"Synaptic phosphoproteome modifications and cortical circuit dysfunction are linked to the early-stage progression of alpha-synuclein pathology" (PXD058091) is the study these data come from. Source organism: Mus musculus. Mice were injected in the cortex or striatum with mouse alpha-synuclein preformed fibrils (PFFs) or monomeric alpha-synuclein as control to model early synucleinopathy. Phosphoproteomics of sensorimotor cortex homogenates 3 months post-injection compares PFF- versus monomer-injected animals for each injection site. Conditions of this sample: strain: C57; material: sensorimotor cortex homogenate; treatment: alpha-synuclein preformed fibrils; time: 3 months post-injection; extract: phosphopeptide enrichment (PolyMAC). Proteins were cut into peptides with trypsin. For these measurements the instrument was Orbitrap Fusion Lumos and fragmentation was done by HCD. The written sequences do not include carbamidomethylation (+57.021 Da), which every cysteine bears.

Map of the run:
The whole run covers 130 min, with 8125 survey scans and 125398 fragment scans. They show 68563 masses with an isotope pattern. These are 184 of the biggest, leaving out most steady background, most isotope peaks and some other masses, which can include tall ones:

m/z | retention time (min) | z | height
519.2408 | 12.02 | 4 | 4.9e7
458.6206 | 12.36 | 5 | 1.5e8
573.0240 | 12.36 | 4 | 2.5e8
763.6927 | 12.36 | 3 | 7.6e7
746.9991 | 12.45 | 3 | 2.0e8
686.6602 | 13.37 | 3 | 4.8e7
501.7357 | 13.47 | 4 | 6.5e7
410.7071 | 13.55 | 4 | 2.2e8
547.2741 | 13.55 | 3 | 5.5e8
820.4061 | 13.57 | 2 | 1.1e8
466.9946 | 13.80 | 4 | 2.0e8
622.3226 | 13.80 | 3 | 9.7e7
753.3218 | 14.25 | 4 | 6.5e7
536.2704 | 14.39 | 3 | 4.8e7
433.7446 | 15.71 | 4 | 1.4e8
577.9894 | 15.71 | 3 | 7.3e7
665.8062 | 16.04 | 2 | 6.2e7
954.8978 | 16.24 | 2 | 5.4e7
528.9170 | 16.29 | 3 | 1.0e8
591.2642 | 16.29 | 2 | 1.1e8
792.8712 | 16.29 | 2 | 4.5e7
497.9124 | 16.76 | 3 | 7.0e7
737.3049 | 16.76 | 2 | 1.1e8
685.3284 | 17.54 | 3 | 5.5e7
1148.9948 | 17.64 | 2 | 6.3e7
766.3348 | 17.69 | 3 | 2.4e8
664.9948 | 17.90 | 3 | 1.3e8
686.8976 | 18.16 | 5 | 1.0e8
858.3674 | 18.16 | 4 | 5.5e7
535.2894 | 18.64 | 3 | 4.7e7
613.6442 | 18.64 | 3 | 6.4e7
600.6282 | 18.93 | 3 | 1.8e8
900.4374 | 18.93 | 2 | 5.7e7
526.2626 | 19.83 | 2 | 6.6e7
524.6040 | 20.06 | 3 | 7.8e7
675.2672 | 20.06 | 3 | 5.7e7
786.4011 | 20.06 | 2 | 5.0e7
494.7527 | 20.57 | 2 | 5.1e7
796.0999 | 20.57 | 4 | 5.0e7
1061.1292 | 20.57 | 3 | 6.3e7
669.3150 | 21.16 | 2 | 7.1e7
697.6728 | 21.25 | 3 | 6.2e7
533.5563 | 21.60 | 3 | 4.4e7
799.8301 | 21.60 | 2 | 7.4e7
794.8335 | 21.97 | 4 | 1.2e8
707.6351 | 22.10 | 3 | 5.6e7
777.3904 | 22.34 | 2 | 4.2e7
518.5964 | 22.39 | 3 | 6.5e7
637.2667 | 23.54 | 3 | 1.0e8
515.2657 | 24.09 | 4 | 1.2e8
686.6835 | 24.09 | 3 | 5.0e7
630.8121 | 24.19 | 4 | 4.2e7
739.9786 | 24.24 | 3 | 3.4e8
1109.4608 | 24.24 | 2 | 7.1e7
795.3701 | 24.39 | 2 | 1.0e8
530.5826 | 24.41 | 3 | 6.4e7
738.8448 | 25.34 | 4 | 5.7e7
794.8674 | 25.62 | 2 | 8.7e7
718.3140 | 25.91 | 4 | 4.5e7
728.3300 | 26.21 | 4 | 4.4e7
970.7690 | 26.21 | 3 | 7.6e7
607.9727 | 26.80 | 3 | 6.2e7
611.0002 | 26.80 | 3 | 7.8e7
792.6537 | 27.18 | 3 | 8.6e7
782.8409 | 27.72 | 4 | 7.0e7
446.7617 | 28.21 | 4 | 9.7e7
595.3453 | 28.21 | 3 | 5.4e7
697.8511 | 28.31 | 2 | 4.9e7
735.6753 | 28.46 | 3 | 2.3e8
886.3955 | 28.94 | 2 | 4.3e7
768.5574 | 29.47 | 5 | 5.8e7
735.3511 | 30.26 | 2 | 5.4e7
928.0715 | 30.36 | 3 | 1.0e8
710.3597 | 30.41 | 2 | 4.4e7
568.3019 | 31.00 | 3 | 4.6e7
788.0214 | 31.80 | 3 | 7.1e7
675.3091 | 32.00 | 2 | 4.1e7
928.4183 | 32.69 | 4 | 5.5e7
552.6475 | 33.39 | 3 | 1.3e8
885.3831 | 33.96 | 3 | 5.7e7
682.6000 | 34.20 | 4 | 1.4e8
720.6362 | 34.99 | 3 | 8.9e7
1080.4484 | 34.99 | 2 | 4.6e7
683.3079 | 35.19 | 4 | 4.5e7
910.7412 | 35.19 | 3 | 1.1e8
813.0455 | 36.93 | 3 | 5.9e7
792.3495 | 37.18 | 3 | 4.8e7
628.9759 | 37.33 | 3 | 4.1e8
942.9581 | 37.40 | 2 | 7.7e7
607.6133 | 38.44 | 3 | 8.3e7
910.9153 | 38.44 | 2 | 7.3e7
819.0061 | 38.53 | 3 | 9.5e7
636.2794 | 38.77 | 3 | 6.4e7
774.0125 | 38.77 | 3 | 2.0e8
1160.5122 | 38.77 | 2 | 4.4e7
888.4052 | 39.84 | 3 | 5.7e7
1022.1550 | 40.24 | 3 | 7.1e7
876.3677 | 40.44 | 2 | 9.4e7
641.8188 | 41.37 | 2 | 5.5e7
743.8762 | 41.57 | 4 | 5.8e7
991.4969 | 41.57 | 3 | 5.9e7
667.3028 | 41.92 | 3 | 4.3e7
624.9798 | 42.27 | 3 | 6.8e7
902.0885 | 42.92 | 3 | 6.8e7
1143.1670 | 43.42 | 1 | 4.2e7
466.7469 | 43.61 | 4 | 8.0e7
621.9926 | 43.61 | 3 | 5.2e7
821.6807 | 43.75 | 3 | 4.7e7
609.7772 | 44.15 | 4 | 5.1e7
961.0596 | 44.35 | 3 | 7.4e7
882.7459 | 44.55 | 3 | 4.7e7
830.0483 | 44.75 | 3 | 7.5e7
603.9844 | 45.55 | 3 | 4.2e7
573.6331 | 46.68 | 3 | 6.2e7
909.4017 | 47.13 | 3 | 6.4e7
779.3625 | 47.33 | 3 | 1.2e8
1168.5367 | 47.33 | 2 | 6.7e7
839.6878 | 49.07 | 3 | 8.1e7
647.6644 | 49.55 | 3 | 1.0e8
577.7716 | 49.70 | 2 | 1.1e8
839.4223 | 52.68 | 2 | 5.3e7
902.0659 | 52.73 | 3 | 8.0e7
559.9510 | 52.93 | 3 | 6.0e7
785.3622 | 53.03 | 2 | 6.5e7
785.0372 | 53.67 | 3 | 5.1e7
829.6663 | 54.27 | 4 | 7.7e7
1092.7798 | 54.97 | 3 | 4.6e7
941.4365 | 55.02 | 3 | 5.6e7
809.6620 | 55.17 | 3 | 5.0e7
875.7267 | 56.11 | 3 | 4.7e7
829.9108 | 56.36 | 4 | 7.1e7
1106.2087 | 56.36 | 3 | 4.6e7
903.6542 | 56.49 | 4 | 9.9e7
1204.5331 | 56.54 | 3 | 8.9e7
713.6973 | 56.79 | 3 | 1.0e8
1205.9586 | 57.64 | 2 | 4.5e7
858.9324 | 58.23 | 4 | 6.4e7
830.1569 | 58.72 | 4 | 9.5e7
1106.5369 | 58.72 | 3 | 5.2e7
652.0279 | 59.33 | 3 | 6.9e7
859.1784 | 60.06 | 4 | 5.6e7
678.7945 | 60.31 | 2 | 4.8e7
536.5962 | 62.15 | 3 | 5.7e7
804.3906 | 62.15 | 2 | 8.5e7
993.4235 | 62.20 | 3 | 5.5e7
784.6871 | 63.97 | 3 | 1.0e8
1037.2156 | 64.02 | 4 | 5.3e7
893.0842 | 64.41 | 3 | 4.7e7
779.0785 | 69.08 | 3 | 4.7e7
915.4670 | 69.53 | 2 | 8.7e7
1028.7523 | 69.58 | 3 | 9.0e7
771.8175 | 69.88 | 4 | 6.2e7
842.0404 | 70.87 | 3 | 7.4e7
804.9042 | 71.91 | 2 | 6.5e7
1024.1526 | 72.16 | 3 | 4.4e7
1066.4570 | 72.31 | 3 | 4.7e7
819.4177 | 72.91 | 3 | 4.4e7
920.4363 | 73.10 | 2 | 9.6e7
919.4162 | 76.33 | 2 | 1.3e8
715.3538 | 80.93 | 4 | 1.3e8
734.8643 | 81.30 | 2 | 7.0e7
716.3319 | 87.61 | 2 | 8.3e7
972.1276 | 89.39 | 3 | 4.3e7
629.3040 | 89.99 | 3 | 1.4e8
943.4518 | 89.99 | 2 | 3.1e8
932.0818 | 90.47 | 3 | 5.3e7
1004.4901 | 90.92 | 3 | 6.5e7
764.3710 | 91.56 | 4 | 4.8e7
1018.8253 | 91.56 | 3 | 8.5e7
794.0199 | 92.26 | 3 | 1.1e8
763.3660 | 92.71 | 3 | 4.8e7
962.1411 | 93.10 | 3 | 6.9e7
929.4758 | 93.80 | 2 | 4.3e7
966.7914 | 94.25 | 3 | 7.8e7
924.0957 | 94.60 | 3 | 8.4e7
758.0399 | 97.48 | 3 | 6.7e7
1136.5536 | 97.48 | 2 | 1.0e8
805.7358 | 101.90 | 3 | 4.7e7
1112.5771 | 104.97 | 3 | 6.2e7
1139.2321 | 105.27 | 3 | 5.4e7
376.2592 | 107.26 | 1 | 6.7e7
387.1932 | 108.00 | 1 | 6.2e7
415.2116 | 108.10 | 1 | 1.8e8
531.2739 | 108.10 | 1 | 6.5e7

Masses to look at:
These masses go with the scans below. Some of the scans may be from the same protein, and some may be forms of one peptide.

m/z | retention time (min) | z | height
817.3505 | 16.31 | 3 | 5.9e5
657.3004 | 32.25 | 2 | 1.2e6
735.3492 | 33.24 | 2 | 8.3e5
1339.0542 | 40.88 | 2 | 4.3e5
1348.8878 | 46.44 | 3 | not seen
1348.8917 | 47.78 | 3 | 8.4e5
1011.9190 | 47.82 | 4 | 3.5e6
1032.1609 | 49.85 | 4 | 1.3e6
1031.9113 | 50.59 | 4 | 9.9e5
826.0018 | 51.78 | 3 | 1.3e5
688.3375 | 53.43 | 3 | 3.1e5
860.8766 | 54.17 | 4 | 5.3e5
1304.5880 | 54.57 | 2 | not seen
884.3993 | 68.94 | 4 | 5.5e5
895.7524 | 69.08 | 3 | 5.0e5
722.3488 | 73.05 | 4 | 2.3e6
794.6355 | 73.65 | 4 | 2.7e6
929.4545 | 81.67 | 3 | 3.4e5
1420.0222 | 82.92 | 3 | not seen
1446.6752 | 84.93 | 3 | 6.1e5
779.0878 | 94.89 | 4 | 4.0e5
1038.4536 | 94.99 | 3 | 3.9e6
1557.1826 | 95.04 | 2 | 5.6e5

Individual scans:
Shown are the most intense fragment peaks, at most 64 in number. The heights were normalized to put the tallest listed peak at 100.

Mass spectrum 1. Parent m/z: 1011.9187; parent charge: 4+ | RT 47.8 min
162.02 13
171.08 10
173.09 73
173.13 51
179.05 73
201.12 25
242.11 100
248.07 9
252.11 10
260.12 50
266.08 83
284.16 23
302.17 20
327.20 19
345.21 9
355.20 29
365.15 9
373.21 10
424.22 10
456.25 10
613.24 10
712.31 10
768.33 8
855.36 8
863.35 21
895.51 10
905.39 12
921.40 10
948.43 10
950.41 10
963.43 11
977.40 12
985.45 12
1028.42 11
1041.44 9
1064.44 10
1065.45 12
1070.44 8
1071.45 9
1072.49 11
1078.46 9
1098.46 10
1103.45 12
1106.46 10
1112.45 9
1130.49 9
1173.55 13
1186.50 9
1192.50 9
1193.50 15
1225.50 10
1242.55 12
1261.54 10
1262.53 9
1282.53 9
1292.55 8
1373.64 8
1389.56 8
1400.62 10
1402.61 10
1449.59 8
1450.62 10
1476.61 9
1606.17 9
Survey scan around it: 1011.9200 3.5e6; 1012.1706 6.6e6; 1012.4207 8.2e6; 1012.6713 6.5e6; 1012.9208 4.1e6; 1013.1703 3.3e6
Interpreted peaks: 173.09 is b2+; 173.13 is SL-CO internal; 179.05 is y1+; 201.12 is SL internal; 242.11 is b3-H2O+; 248.07 is y2-H2O+; 252.11 is NH internal; 260.12 is b3+; 266.08 is y2+; 284.16 is SLT-H2O internal; 302.17 is SLT internal; 345.21 is a4+; 355.20 is b4-H2O+; 365.15 is y3+; 373.21 is b4+; 456.25 is b5-H2O+; 863.35 is y7+; 977.40 is y8+; 1186.50 is y10-H2O+; 1225.50 is b24-NH3++; 1261.54 is y11+; 1262.53 is y35+++; 1400.62 is b14+; 1449.59 is y13+; 1476.61 is b29-NH3++
Leading candidate: TASLTSAS[Phospho]SVDGSRPQPCAHSDSSEGMGQVNHTMEVSC (prob. 0.30); else TASLTSASS[Phospho]VDGSRPQPCAHSDSSEGMGQVNHTMEVSC (prob. 0.20); else TASLTS[Phospho]ASSVDGSRPQPCAHSDSSEGMGQVNHTMEVSC (prob. 0.10); else TASLTSASSVDGS[Phospho]RPQPCAHSDSSEGMGQVNHTMEVSC (prob. 0.10)
Localization is not certain.

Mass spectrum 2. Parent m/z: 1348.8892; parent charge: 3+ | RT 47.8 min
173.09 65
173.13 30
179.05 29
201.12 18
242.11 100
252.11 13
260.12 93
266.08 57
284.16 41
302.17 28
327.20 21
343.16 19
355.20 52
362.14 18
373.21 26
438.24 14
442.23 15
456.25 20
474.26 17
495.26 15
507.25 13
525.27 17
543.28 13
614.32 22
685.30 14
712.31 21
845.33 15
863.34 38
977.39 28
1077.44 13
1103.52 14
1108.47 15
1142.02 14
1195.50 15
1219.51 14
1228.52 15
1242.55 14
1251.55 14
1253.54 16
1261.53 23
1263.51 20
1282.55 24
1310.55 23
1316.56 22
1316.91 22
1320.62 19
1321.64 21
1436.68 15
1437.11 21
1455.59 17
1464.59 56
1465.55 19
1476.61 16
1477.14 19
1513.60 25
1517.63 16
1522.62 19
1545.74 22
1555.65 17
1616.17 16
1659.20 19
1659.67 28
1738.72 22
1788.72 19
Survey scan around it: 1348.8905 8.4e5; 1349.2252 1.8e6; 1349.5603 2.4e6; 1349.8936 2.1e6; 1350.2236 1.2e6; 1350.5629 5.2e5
Interpreted peaks: 173.09 is b2+; 173.13 is SL-CO internal; 179.05 is y1+; 201.12 is SL internal; 242.11 is b3-H2O+; 252.11 is NH internal; 260.12 is b3+; 266.08 is y2+; 284.16 is SLT-H2O internal; 302.17 is SLT internal; 355.20 is b4-H2O+; 362.14 is TME internal; 373.21 is b4+; 456.25 is b5-H2O+; 474.26 is b5+; 543.28 is b6-H2O+; 614.32 is b7-H2O+; 845.33 is y7-H2O+; 863.34 is y7+; 977.39 is y8+; 1261.53 is y11+; 1320.62 is b14+; 1321.64 is b14+ 13C; 1476.61 is b29-NH3++; 1545.74 is b16+
Leading candidate: TASLTSASSVDGSRPQPCAHSDSS[Phospho]EGMGQVNHTMEVSC (prob. 0.35); else TASLTSASSVDGSRPQPCAHS[Phospho]DSSEGMGQVNHTMEVSC (prob. 0.30); else TASLTSASSVDGSRPQPCAHSDS[Phospho]SEGMGQVNHTMEVSC (prob. 0.20)
Localization is not certain.

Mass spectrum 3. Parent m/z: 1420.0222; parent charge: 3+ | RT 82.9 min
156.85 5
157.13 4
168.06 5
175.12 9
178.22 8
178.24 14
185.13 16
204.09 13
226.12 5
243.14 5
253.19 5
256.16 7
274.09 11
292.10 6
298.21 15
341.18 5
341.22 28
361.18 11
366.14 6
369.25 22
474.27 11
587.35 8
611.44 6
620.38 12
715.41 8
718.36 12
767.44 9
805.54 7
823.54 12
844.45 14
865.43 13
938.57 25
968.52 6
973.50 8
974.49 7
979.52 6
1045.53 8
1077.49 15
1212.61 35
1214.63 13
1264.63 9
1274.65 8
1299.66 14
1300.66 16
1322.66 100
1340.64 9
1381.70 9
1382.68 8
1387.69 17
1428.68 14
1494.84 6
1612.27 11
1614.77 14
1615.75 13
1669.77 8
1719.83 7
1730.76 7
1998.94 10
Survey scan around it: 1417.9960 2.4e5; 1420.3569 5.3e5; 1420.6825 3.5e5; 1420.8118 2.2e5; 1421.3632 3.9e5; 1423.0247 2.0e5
Interpreted peaks: 157.13 is a2+; 175.12 is y1+; 185.13 is b2+; 243.14 is NK internal; 256.16 is ALA internal; 298.21 is b3+; 361.18 is y3+; 369.25 is b4+; 474.27 is y4+; 587.35 is y5+; 715.41 is y6+; 805.54 is b8-H2O+; 823.54 is b8+; 844.45 is y7+; 938.57 is b9+; 968.52 is b19++; 973.50 is y8+; 1212.61 is y11+; 1299.66 is y12+; 1300.66 is y12+ 13C; 1322.66 is b25++; 1428.68 is y13+; 1614.77 is y15+
Leading candidate: IALALNKVDGPDVALKDSDQVAQS[Phospho]DGEESPAAEEQLLGER (prob. 0.75); else IALALNKVDGPDVALKDS[Phospho]DQVAQSDGEESPAAEEQLLGER (prob. 0.15)
Localization is not certain.

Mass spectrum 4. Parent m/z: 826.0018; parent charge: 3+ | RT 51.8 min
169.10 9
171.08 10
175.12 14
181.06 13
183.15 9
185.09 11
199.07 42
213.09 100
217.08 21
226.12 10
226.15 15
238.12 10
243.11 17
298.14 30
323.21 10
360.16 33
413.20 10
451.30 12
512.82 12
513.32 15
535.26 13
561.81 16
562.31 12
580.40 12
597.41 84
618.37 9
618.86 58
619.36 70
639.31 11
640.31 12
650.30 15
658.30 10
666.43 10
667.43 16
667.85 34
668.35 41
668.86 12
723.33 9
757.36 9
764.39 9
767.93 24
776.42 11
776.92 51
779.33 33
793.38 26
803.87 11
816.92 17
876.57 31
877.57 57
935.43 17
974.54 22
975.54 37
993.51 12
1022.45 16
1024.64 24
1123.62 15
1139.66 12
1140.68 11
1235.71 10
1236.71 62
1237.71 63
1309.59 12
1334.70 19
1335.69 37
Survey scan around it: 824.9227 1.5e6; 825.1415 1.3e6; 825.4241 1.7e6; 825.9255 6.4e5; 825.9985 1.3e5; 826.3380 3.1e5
Interpreted peaks: 175.12 is y1+; 535.26 is y4+; 650.30 is y5+; 779.33 is y6+; 935.43 is y8+; 1022.45 is y9+
Leading candidate: S[Phospho]SDPDLSVNSDQESGVEDLSCR (prob. 0.35); else SSDPDLS[Phospho]VNSDQESGVEDLSCR (prob. 0.20); else SS[Phospho]DPDLSVNSDQESGVEDLSCR (prob. 0.15); else SSDPDLSVNS[Phospho]DQESGVEDLSCR (prob. 0.10)
Localization is not certain.

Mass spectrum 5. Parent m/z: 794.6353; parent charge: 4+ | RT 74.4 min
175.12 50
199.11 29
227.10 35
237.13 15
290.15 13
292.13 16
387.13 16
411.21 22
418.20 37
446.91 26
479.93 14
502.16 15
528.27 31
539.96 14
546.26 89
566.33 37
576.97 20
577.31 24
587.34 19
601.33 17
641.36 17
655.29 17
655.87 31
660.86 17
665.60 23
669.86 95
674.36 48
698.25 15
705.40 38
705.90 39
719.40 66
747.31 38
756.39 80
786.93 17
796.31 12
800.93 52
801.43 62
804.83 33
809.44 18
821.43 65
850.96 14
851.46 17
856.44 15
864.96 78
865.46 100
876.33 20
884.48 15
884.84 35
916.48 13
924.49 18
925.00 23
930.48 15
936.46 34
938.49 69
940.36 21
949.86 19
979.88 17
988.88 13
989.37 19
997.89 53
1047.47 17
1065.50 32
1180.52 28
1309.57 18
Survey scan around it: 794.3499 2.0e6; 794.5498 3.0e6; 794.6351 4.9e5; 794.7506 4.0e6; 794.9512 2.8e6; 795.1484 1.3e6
Interpreted peaks: nothing assigned
Leading candidate: none found

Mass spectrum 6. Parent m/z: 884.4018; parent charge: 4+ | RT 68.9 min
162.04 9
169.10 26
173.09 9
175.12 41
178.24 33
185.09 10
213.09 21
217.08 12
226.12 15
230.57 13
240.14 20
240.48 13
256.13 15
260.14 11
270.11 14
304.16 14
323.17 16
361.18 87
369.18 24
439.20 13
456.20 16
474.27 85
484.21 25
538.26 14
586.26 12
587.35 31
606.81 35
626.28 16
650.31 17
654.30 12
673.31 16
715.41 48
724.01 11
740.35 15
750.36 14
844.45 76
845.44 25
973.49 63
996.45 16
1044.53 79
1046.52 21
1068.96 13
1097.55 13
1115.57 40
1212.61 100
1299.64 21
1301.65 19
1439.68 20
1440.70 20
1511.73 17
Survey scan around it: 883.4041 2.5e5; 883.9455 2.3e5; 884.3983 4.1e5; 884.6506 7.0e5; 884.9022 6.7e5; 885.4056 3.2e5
Interpreted peaks: 169.10 is PA internal; 175.12 is y1+; 185.09 is SP internal; 213.09 is PD internal; 217.08 is ES internal; 240.14 is PAA internal; 256.13 is SPA internal; 304.16 is y2+; 361.18 is y3+; 369.18 is b4+; 474.27 is y4+; 484.21 is b5+; 587.35 is y5+; 606.81 is y11++; 626.28 is PAAEEQ internal; 654.30 is b7+; 715.41 is y6+; 844.45 is y7+; 973.49 is y8+; 1044.53 is y9+; 1097.55 is b11+; 1115.57 is y10+; 1212.61 is y11+; 1299.64 is y12+; 1439.68 is b14+; 1440.70 is b14+ 13C
Leading candidate: VDGPDVALKDSDQVAQS[Phospho]DGEESPAAEEQLLGER (prob. 0.50); else VDGPDVALKDSDQVAQSDGEES[Phospho]PAAEEQLLGER (prob. 0.30); else VDGPDVALKDS[Phospho]DQVAQSDGEESPAAEEQLLGER (prob. 0.15)
Localization is not certain.

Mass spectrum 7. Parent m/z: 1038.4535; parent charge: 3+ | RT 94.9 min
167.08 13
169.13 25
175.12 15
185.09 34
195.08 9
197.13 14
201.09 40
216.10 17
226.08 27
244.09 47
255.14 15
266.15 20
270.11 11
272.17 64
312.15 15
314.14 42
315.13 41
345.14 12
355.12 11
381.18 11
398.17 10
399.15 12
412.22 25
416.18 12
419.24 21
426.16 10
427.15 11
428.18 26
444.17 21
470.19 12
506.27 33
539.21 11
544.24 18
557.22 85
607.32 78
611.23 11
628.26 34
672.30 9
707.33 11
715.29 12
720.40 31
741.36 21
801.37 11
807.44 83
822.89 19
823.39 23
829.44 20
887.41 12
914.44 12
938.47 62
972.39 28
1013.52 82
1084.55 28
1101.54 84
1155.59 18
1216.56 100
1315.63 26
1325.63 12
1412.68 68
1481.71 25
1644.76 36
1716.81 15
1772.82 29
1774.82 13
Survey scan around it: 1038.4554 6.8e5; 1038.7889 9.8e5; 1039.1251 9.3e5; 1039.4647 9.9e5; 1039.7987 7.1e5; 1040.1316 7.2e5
Interpreted peaks: 167.08 is b2-H2O+; 169.13 is PV-CO internal; 175.12 is y1+; 185.09 is b2+; 197.13 is PV internal; 201.09 is AE internal; 216.10 is SQ internal; 226.08 is EN-H2O internal; 244.09 is EN internal; 255.14 is y2-NH3+; 272.17 is y2+; 312.15 is PVD internal; 314.14 is b3+; 315.13 is AEN internal; 345.14 is SQE internal; 416.18 is EASQ internal; 419.24 is y3+; 428.18 is b4+; 444.17 is AENE internal; 506.27 is y4+; 539.21 is b5-H2O+; 557.22 is b5+; 607.32 is y5+; 611.23 is b6-NH3+; 628.26 is b6+; 715.29 is b7+; 720.40 is y6+; 741.36 is y13-H3PO4++; 807.44 is y7+; 822.89 is y14-H3PO4++; 823.39 is y14-H3PO4++ 13C; 938.47 is y8+; 972.39 is b9+; 1101.54 is y9+; 1216.56 is y10+; 1315.63 is y11+; 1412.68 is y12+; 1481.71 is y13-H3PO4+; 1644.76 is y14-H3PO4+; 1772.82 is y16-H3PO4+
Leading candidate: [Acetyl]-AAENEASQESALGAYS[Phospho]PVDYMSITSFPR (prob. 0.99)

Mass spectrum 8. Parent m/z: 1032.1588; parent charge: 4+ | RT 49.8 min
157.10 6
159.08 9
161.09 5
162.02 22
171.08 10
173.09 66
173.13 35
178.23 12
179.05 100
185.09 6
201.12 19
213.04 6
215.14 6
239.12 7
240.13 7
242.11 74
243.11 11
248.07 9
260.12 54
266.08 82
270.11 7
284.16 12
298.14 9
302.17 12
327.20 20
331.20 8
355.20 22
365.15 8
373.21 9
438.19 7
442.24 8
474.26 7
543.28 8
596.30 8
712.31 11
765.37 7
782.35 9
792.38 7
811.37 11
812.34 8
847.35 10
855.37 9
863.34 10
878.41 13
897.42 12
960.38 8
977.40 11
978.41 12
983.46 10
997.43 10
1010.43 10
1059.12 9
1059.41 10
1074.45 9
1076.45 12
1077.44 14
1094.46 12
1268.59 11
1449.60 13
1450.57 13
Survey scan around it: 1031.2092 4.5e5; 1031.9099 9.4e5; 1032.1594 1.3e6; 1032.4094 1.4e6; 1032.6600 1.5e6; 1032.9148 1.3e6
Interpreted peaks: 159.08 is AS internal; 173.09 is b2+; 173.13 is SL-CO internal; 179.05 is y1+; 201.12 is SL internal; 215.14 is LT internal; 242.11 is b3-H2O+; 248.07 is y2-H2O+; 260.12 is b3+; 266.08 is y2+; 284.16 is SLT-H2O internal; 302.17 is SLT internal; 355.20 is b4-H2O+; 365.15 is y3+; 373.21 is b4+; 474.26 is b5+; 543.28 is b6-H2O+; 863.34 is y7+; 1059.41 is y9-NH3+; 1076.45 is y9+; 1449.60 is y13+
Leading candidate: TASLTSAS[Phospho]S[Phospho]VDGSRPQPCAHSDSSEGMGQVNHTMEVSC with an M+1 precursor (prob. 0.05); else TASLTSASS[Phospho]VDGSRPQPCAHS[Phospho]DSSEGMGQVNHTMEVSC with an M+1 precursor (prob. 0.05); else TASLTSASS[Phospho]VDGS[Phospho]RPQPCAHSDSSEGMGQVNHTMEVSC with an M+1 precursor (prob. 0.05); else TASLTSAS[Phospho]SVDGSRPQPCAHS[Phospho]DSSEGMGQVNHTMEVSC with an M+1 precursor (prob. 0.05)
Localization is not certain.

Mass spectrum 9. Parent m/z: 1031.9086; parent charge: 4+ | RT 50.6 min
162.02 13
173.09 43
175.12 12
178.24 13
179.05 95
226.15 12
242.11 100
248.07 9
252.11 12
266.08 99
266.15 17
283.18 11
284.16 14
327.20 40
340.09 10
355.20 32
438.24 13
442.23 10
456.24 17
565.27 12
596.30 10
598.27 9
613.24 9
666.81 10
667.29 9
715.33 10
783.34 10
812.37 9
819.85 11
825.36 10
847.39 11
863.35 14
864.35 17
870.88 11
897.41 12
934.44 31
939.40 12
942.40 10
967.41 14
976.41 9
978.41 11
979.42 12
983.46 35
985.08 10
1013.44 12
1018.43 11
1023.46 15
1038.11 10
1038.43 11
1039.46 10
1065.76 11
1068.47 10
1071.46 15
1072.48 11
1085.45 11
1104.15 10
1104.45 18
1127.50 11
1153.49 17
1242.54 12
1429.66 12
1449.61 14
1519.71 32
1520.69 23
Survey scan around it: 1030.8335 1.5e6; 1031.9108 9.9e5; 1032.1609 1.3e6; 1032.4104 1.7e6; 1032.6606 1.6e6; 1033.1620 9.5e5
Interpreted peaks: 173.09 is b2+; 179.05 is y1+; 242.11 is b3-H3PO4+; 248.07 is y2-H2O+; 266.08 is y2+; 340.09 is b3+; 355.20 is b4-H3PO4+; 456.24 is b5-H3PO4+; 863.35 is y7+; 967.41 is b10-H3PO4+; 1449.61 is y13+
Leading candidate: TAS[Phospho]LTSAS[Phospho]SVDGSRPQPCAHSDSSEGMGQVNHTMEVSC (prob. 0.15); else TAS[Phospho]LTSASS[Phospho]VDGSRPQPCAHSDSSEGMGQVNHTMEVSC (prob. 0.10); else TAS[Phospho]LTS[Phospho]ASSVDGSRPQPCAHSDSSEGMGQVNHTMEVSC (prob. 0.10)
Localization is not certain.

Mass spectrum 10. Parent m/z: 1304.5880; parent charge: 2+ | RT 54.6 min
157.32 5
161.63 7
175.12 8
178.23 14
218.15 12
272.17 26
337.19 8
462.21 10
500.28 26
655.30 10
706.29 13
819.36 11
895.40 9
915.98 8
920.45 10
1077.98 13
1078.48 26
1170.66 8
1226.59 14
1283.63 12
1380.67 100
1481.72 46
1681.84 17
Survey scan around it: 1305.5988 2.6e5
Interpreted peaks: 175.12 is y1+; 272.17 is y2+; 500.28 is y4+; 1226.59 is y11+; 1283.63 is y12+; 1380.67 is y13+; 1481.72 is y14+; 1681.84 is y16+
Leading candidate: SS[Phospho]SIDGSNVTVTPGPGEQTVDVEPR (prob. 0.25); else SSS[Phospho]IDGSNVTVTPGPGEQTVDVEPR (prob. 0.25); else SSSIDGS[Phospho]NVTVTPGPGEQTVDVEPR (prob. 0.20); else S[Phospho]SSIDGSNVTVTPGPGEQTVDVEPR (prob. 0.20)
Localization is not certain.

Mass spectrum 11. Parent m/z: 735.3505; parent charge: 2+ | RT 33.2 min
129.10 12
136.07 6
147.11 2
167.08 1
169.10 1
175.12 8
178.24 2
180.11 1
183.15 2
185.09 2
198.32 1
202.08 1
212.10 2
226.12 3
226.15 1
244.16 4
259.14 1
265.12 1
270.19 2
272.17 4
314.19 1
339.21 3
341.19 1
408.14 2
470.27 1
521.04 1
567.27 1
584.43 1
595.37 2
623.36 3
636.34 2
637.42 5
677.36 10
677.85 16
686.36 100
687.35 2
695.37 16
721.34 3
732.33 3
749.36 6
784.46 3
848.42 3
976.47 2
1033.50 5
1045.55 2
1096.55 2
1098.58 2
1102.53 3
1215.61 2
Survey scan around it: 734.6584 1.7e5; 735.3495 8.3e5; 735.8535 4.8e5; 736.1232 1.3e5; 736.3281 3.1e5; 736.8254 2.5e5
Interpreted peaks: 167.08 is PS-H2O internal; 175.12 is y1+; 185.09 is PS internal; 259.14 is y2-NH3+; 270.19 is b2+; 339.21 is b3-H3PO4+; 623.36 is b7-H3PO4+; 686.36 is parent-H3PO4++; 721.34 is b7+; 732.33 is y7-NH3+; 749.36 is y7+; 848.42 is y8+; 976.47 is b10+; 1033.50 is y11+; 1096.55 is b12-H3PO4+; 1102.53 is y12-H3PO4+; 1215.61 is y13-H3PO4+
Leading candidate: RLS[Phospho]GGAVPSASMTR (prob. 0.99)

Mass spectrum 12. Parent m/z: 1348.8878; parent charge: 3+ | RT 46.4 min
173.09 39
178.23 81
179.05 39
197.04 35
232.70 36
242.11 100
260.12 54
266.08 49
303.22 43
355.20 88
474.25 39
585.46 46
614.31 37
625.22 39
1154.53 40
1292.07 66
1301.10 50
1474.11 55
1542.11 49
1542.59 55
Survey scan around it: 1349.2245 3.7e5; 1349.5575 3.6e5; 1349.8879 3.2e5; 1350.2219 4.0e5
Interpreted peaks: 173.09 is b2+; 179.05 is y1+; 242.11 is b3-H2O+; 260.12 is b3+; 266.08 is y2+; 355.20 is b4-H2O+; 474.25 is b5+; 614.31 is b7-H2O+
Leading candidate: TASLTSASS[Phospho]VDGSRPQPCAHSDSSEGMGQVNHTMEVSC (prob. 0.10); else TASLTSASSVDGSRPQPCAHSDSS[Phospho]EGMGQVNHTMEVSC (prob. 0.10); else TASLTSASSVDGS[Phospho]RPQPCAHSDSSEGMGQVNHTMEVSC (prob. 0.10); else TASLTS[Phospho]ASSVDGSRPQPCAHSDSSEGMGQVNHTMEVSC (prob. 0.05)
Localization is not certain.

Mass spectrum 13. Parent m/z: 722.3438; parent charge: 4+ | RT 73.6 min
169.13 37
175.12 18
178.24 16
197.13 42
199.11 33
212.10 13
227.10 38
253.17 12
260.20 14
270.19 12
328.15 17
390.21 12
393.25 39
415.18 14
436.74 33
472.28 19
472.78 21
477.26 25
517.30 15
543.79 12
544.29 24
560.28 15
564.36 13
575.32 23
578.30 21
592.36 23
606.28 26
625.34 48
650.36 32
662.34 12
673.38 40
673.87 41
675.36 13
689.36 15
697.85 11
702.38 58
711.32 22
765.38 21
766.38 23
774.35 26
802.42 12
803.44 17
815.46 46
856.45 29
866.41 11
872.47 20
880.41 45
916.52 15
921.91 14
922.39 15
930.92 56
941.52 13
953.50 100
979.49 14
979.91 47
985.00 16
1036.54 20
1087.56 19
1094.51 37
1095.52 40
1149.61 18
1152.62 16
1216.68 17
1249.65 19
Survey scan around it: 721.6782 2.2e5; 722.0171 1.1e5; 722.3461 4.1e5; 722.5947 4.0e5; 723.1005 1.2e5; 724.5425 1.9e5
Interpreted peaks: 175.12 is b3-H2O++; 253.17 is b2-NH3+; 260.20 is y2+; 270.19 is b2+; 517.30 is y4+; 662.34 is b12-H3PO4++; 697.85 is parent-H3PO4++++; 702.38 is y6+; 711.32 is b12++; 774.35 is b14-H2O++; 815.46 is y7+; 922.39 is b16++; 930.92 is b17-H3PO4++; 979.91 is b17++
Leading candidate: LRPSRS[Phospho]AEDLTDGSYDDILNAEQLK (prob. 0.40); else LRPS[Phospho]RSAEDLTDGSYDDILNAEQLK (prob. 0.40); else LRPSRSAEDLT[Phospho]DGSYDDILNAEQLK (prob. 0.10)
Localization is not certain.

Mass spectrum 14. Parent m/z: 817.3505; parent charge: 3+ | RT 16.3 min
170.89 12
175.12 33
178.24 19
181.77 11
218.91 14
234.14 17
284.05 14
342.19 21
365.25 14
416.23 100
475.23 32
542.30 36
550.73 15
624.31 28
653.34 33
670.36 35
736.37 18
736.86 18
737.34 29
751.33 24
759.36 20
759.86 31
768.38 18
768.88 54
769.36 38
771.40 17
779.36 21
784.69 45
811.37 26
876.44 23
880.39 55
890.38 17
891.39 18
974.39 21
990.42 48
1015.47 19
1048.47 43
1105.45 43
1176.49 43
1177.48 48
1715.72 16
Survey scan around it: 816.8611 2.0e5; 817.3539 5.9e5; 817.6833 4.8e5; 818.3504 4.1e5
Interpreted peaks: 175.12 is y1+; 342.19 is b3+; 542.30 is y5+; 624.31 is b13-H3PO4++; 653.34 is y7-NH3+; 670.36 is y7+; 784.69 is parent-H3PO4+++; 811.37 is b8+; 880.39 is b9-H3PO4+; 990.42 is y9+; 1048.47 is b11-H3PO4+; 1105.45 is y10+; 1176.49 is y11+; 1177.48 is y11+ 13C
Leading candidate: GRQPGAEDS[Phospho]PAKADCCGAPNGVR (prob. 0.90)

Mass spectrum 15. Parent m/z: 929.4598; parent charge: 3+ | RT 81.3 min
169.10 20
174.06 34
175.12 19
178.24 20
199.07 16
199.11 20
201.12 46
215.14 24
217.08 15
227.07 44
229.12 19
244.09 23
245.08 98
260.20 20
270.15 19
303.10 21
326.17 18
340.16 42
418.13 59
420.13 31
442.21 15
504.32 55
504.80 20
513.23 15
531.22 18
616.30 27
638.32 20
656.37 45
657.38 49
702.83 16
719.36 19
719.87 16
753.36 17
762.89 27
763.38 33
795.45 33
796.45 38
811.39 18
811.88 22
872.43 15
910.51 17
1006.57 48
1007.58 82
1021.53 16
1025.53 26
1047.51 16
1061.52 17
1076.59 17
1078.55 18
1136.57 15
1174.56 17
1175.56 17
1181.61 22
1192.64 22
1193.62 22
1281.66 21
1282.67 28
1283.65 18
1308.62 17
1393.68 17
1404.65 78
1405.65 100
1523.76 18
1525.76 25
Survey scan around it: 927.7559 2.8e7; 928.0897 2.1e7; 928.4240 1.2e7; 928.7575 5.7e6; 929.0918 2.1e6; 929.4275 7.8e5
Interpreted peaks: nothing assigned
Leading candidate: none found

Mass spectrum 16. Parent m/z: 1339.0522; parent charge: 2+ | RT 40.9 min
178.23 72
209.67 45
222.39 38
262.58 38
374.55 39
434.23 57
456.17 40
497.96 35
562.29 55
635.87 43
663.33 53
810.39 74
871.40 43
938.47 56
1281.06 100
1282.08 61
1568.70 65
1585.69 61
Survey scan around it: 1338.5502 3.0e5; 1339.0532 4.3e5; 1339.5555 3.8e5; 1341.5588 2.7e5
Interpreted peaks: 434.23 is y4+; 562.29 is y5+; 663.33 is y6+; 810.39 is y7+; 938.47 is y8+
Leading candidate: S[Phospho]QSEEQSEASSEHLEQFTQSAEK with an M+1 precursor (prob. 0.45)

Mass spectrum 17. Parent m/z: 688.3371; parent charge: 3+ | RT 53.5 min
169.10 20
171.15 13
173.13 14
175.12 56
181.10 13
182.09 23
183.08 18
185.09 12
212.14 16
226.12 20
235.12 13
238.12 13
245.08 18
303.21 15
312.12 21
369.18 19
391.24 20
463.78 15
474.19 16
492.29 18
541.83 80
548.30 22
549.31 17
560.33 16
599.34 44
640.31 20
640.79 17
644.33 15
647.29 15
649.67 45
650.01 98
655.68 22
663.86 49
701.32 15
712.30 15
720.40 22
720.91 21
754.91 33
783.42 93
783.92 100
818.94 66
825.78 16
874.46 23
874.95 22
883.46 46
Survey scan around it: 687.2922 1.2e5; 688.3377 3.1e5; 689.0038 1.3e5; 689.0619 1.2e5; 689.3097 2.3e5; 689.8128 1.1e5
Interpreted peaks: 175.12 is y1+; 182.09 is b2-H2O+; 183.08 is b2-NH3+; 226.12 is PQ internal; 245.08 is ED internal; 312.12 is b3-NH3+; 463.78 is y8++; 492.29 is y9++; 541.83 is y10++; 599.34 is y11++; 655.68 is parent-H3PO4+++; 663.86 is y12++; 720.40 is y13++; 754.91 is y14-H3PO4++; 783.42 is y15-H3PO4++; 783.92 is y15-H3PO4++ 13C; 818.94 is y16-H3PO4++; 883.46 is y17-H3PO4++
Leading candidate: QAEAGS[Phospho]LEDVGSGRPQLLR (prob. 0.99)

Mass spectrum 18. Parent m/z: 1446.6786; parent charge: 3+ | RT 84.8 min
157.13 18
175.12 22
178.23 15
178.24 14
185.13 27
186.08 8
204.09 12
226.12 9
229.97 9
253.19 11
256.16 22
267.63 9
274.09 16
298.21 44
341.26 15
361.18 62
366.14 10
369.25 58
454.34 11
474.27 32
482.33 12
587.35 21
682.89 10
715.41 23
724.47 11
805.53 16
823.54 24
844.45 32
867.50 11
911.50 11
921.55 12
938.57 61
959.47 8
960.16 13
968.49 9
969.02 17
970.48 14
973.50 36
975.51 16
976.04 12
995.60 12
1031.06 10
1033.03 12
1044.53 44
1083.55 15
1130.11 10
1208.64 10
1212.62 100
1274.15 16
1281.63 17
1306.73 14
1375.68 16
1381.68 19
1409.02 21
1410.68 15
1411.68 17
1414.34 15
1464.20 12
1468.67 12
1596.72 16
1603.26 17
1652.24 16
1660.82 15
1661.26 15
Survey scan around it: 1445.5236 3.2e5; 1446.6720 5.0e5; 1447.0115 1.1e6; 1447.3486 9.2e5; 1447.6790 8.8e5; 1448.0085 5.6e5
Interpreted peaks: 157.13 is a2+; 175.12 is y1+; 185.13 is b2+; 256.16 is ALA internal; 298.21 is b3+; 341.26 is a4+; 361.18 is y3+; 369.25 is b4+; 454.34 is a5+; 474.27 is y4+; 482.33 is b5+; 587.35 is y5+; 715.41 is y6+; 724.47 is b7+; 805.53 is b8-H2O+; 823.54 is b8+; 844.45 is y7+; 867.50 is b17++; 921.55 is b9-NH3+; 938.57 is b9+; 973.50 is y8+; 1044.53 is y9+; 1212.62 is y11+; 1281.63 is y12-H3PO4+; 1306.73 is b13+; 1410.68 is y13-H3PO4+; 1411.68 is y13-H3PO4+ 13C
Leading candidate: IALALNKVDGPDVALKDSDQVAQS[Phospho]DGEES[Phospho]PAAEEQLLGER (prob. 0.55); else IALALNKVDGPDVALKDS[Phospho]DQVAQSDGEES[Phospho]PAAEEQLLGER (prob. 0.40)
Localization is not certain.

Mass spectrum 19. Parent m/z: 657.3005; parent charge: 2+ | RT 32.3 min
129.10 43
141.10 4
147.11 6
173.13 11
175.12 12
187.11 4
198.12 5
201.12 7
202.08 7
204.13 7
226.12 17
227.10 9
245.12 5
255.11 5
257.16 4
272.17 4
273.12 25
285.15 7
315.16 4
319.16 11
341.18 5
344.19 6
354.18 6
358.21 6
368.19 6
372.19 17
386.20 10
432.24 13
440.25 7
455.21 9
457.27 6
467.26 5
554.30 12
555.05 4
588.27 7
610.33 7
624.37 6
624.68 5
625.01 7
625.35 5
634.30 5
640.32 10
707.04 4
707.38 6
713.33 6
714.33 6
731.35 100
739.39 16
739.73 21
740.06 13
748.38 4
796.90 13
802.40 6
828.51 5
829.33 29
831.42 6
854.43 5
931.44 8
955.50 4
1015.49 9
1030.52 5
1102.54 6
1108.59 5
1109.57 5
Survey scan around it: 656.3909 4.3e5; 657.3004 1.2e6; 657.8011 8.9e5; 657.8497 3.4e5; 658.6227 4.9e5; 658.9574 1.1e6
Interpreted peaks: 173.13 is a2+; 175.12 is y1+; 201.12 is b2+; 202.08 is SGG internal; 273.12 is SGGA internal; 315.16 is b4+; 358.21 is a5+; 368.19 is b5-H2O+; 386.20 is b5+; 467.26 is b6-H2O+; 634.30 is y6-H3PO4+; 731.35 is y7-H3PO4+; 829.33 is y7+; 1015.49 is y11-H3PO4+; 1102.54 is y12-H3PO4+
Leading candidate: LSGGAVPS[Phospho]ASMTR (prob. 0.50); else LSGGAVPSAS[Phospho]MTR (prob. 0.35); else LSGGAVPSASMT[Phospho]R (prob. 0.15)
Localization is not certain.
Looks chimeric with: GVQVETISPGDGR/2 at m/z 657.84, with 285.15 is b3+; 588.27 is y6+; 802.40 is y8+; 931.44 is y9+

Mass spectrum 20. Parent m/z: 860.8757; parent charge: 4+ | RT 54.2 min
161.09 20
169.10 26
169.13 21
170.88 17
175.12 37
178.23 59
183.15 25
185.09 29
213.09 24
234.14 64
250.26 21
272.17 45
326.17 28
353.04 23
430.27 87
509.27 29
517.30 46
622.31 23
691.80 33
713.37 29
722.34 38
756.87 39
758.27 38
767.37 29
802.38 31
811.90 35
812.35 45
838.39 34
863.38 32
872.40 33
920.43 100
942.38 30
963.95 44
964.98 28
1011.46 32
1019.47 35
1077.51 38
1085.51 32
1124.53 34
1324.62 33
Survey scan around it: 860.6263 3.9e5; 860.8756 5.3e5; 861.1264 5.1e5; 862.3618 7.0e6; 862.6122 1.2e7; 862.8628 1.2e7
Interpreted peaks: 234.14 is y2+; 430.27 is y4+; 517.30 is y5+; 713.37 is y13++; 920.43 is y17++; 963.95 is y18++; 1019.47 is y19-NH3++; 1085.51 is y20++
Leading candidate: TS[Phospho]PDTDSEMLIDQSPSDDKGHTEENLSPVSK with an M+1 precursor (prob. 0.35); else TSPDTDS[Phospho]EMLIDQSPSDDKGHTEENLSPVSK with an M+1 precursor (prob. 0.10); else TSPDT[Phospho]DSEMLIDQSPSDDKGHTEENLSPVSK with an M+1 precursor (prob. 0.05); else T[Phospho]SPDTDSEMLIDQSPSDDKGHTEENLSPVSK with an M+1 precursor (prob. 0.05)
Localization is not certain.

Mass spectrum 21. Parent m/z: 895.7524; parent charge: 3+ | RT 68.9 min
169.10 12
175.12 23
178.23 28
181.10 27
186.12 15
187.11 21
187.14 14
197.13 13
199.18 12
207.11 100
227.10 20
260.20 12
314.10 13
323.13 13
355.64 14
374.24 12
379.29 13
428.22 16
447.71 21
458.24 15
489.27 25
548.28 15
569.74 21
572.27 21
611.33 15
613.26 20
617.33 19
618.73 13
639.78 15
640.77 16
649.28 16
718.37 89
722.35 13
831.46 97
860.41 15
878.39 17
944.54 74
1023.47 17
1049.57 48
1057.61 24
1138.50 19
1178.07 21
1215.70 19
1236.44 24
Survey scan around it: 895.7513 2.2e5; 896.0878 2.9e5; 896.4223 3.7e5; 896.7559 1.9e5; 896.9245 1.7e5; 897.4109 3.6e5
Interpreted peaks: 207.11 is a2+; 260.20 is y2+; 374.24 is y3+; 489.27 is y4+; 617.33 is y5+; 718.37 is y6+; 831.46 is y7+; 944.54 is y8+; 1057.61 is y9+; 1215.70 is y11+
Leading candidate: SFPSRS[Phospho]PSQGDEDSALILTQDNLK (prob. 0.45); else S[Phospho]FPSRSPSQGDEDSALILTQDNLK (prob. 0.20); else SFPS[Phospho]RSPSQGDEDSALILTQDNLK (prob. 0.15); else SFPSRSPS[Phospho]QGDEDSALILTQDNLK (prob. 0.10)
Localization is not certain.

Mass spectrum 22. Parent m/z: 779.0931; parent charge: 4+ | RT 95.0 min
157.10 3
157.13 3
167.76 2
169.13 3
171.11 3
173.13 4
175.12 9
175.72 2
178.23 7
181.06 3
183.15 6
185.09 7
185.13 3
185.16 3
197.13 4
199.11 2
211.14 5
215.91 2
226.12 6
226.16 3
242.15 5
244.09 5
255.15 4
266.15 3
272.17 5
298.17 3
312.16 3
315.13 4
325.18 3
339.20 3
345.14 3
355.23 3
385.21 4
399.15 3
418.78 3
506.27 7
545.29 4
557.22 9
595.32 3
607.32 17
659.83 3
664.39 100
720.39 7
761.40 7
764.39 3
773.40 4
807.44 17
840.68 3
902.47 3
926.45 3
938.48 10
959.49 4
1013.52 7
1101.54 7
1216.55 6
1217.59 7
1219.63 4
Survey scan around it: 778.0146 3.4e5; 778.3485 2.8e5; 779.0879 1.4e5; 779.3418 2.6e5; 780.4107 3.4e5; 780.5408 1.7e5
Interpreted peaks: 157.10 is a2+; 175.12 is y1+; 185.09 is b2+; 242.15 is ALG internal; 255.15 is y2-NH3+; 272.17 is y2+; 312.16 is PVD internal; 315.13 is AEN internal; 345.14 is SQE internal; 506.27 is y4+; 557.22 is b5+; 607.32 is y5+; 807.44 is y7+; 938.48 is y8+; 1101.54 is y9+; 1216.55 is y10+
Leading candidate: [Acetyl]-AAENEASQESALGAYS[Phospho]PVDYMSITSFPR (prob. 0.45); else [Acetyl]-AAENEASQESALGAY[Phospho]SPVDYMSITSFPR (prob. 0.20); else [Acetyl]-AAENEASQES[Phospho]ALGAYSPVDYMSITSFPR (prob. 0.15); else [Acetyl]-AAENEAS[Phospho]QESALGAYSPVDYMSITSFPR (prob. 0.10)
Localization is not certain.

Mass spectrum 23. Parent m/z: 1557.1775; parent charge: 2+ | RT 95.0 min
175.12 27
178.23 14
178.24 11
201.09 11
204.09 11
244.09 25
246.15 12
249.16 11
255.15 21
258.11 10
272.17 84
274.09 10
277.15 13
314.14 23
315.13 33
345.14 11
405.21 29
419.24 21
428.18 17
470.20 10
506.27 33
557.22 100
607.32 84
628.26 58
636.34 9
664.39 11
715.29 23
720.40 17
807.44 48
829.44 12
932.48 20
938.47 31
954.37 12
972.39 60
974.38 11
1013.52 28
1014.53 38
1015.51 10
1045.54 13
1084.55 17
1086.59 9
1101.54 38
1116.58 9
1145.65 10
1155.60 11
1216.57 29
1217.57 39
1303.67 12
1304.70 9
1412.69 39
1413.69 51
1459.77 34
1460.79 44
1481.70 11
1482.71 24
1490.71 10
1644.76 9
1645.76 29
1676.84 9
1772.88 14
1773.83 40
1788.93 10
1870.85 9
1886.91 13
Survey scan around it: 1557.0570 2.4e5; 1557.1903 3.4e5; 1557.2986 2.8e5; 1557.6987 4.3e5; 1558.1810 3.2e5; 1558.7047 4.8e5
Same neutral mass as scan 7, at another charge and at about the same time. Shared peaks include scan 7's y4+, y5+, y6+, y7+, y8+, y9+, y10+ and y12+.
Interpreted peaks: 175.12 is y1+; 201.09 is AE internal; 244.09 is EN internal; 255.15 is y2-NH3+; 258.11 is QE internal; 272.17 is y2+; 314.14 is b3+; 315.13 is AEN internal; 345.14 is SQE internal; 405.21 is LGAY internal; 419.24 is y3+; 428.18 is b4+; 506.27 is y4+; 557.22 is b5+; 607.32 is y5+; 628.26 is b6+; 715.29 is b7+; 720.40 is y6+; 807.44 is y7+; 938.47 is y8+; 972.39 is b9+; 1101.54 is y9+; 1216.57 is y10+; 1217.57 is y10+ 13C; 1412.69 is y12+; 1413.69 is y12+ 13C; 1481.70 is y13-H3PO4+; 1644.76 is y14-H3PO4+
Leading candidate: [Acetyl]-AAENEASQESALGAYS[Phospho]PVDYMSITSFPR (prob. 0.95)

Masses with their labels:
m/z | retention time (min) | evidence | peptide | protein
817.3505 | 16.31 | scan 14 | GRQPGAEDS[Phospho]PAKADCCGAPNGVR | Sgpp1
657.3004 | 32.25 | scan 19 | LSGGAVPS[Phospho]ASMTR (site uncertain) | Ndrg4
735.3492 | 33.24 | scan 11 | RLS[Phospho]GGAVPSASMTR | Ndrg4
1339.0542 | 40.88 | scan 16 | S[Phospho]QSEEQSEASSEHLEQFTQSAEK with an M+1 precursor (only a guess) | Fam169a, if the peptide is right
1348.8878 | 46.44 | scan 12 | TASLTSASS[Phospho]VDGSRPQPCAHSDSSEGMGQVNHTMEVSC (only a guess) | Ndrg4, if the peptide is right
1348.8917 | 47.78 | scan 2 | TASLTSASSVDGSRPQPCAHSDSS[Phospho]EGMGQVNHTMEVSC (site uncertain) | Ndrg4
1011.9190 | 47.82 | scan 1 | TASLTSAS[Phospho]SVDGSRPQPCAHSDSSEGMGQVNHTMEVSC (only a guess) | Ndrg4, if the peptide is right
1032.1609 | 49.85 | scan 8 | TASLTSAS[Phospho]S[Phospho]VDGSRPQPCAHSDSSEGMGQVNHTMEVSC with an M+1 precursor (only a guess) | Ndrg4, if the peptide is right
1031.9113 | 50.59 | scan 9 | TAS[Phospho]LTSAS[Phospho]SVDGSRPQPCAHSDSSEGMGQVNHTMEVSC (only a guess) | Ndrg4, if the peptide is right
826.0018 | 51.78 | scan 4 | S[Phospho]SDPDLSVNSDQESGVEDLSCR (site uncertain) | Mtmr7
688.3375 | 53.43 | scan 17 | QAEAGS[Phospho]LEDVGSGRPQLLR | Kank4
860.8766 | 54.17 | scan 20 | TS[Phospho]PDTDSEMLIDQSPSDDKGHTEENLSPVSK with an M+1 precursor (only a guess) | Fam169a, if the peptide is right
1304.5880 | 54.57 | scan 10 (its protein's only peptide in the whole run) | SS[Phospho]SIDGSNVTVTPGPGEQTVDVEPR (site uncertain) | Trerf1 (rests on one peptide)
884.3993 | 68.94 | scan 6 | VDGPDVALKDSDQVAQS[Phospho]DGEESPAAEEQLLGER (site uncertain) | Sec31a
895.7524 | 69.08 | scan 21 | SFPSRS[Phospho]PSQGDEDSALILTQDNLK (site uncertain) | Mtmr7
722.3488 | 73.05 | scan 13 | LRPSRS[Phospho]AEDLTDGSYDDILNAEQLK (site uncertain) | Armc10
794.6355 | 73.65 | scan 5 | unassigned | -
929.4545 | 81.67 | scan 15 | unassigned | -
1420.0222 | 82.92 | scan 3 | IALALNKVDGPDVALKDSDQVAQS[Phospho]DGEESPAAEEQLLGER (site uncertain) | Sec31a
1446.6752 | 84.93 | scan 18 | IALALNKVDGPDVALKDSDQVAQS[Phospho]DGEES[Phospho]PAAEEQLLGER (site uncertain) | Sec31a
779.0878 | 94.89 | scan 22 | [Acetyl]-AAENEASQESALGAYS[Phospho]PVDYMSITSFPR (site uncertain) | Ggt7
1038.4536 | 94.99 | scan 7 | [Acetyl]-AAENEASQESALGAYS[Phospho]PVDYMSITSFPR | Ggt7
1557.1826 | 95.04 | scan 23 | [Acetyl]-AAENEASQESALGAYS[Phospho]PVDYMSITSFPR | Ggt7

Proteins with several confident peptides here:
- Scans 2, 11 and 19: 3 peptides of Protein NDRG4 (Ndrg4, Q8BTG7). These scans cover residues 296-309 and 315-352 of its 352 residues. Scans 1, 8, 9 and 12 may belong here too.
- Scans 3, 6 and 18: 2 peptides of Protein transport protein Sec31A (Sec31a, Q3UPL0). These scans cover residues 503-542 of its 1230 residues.
- Scans 4 and 21: 2 peptides of Phosphatidylinositol-3-phosphate phosphatase MTMR7 (Mtmr7, Q9Z2C9). These scans cover residues 588-633 of its 660 residues.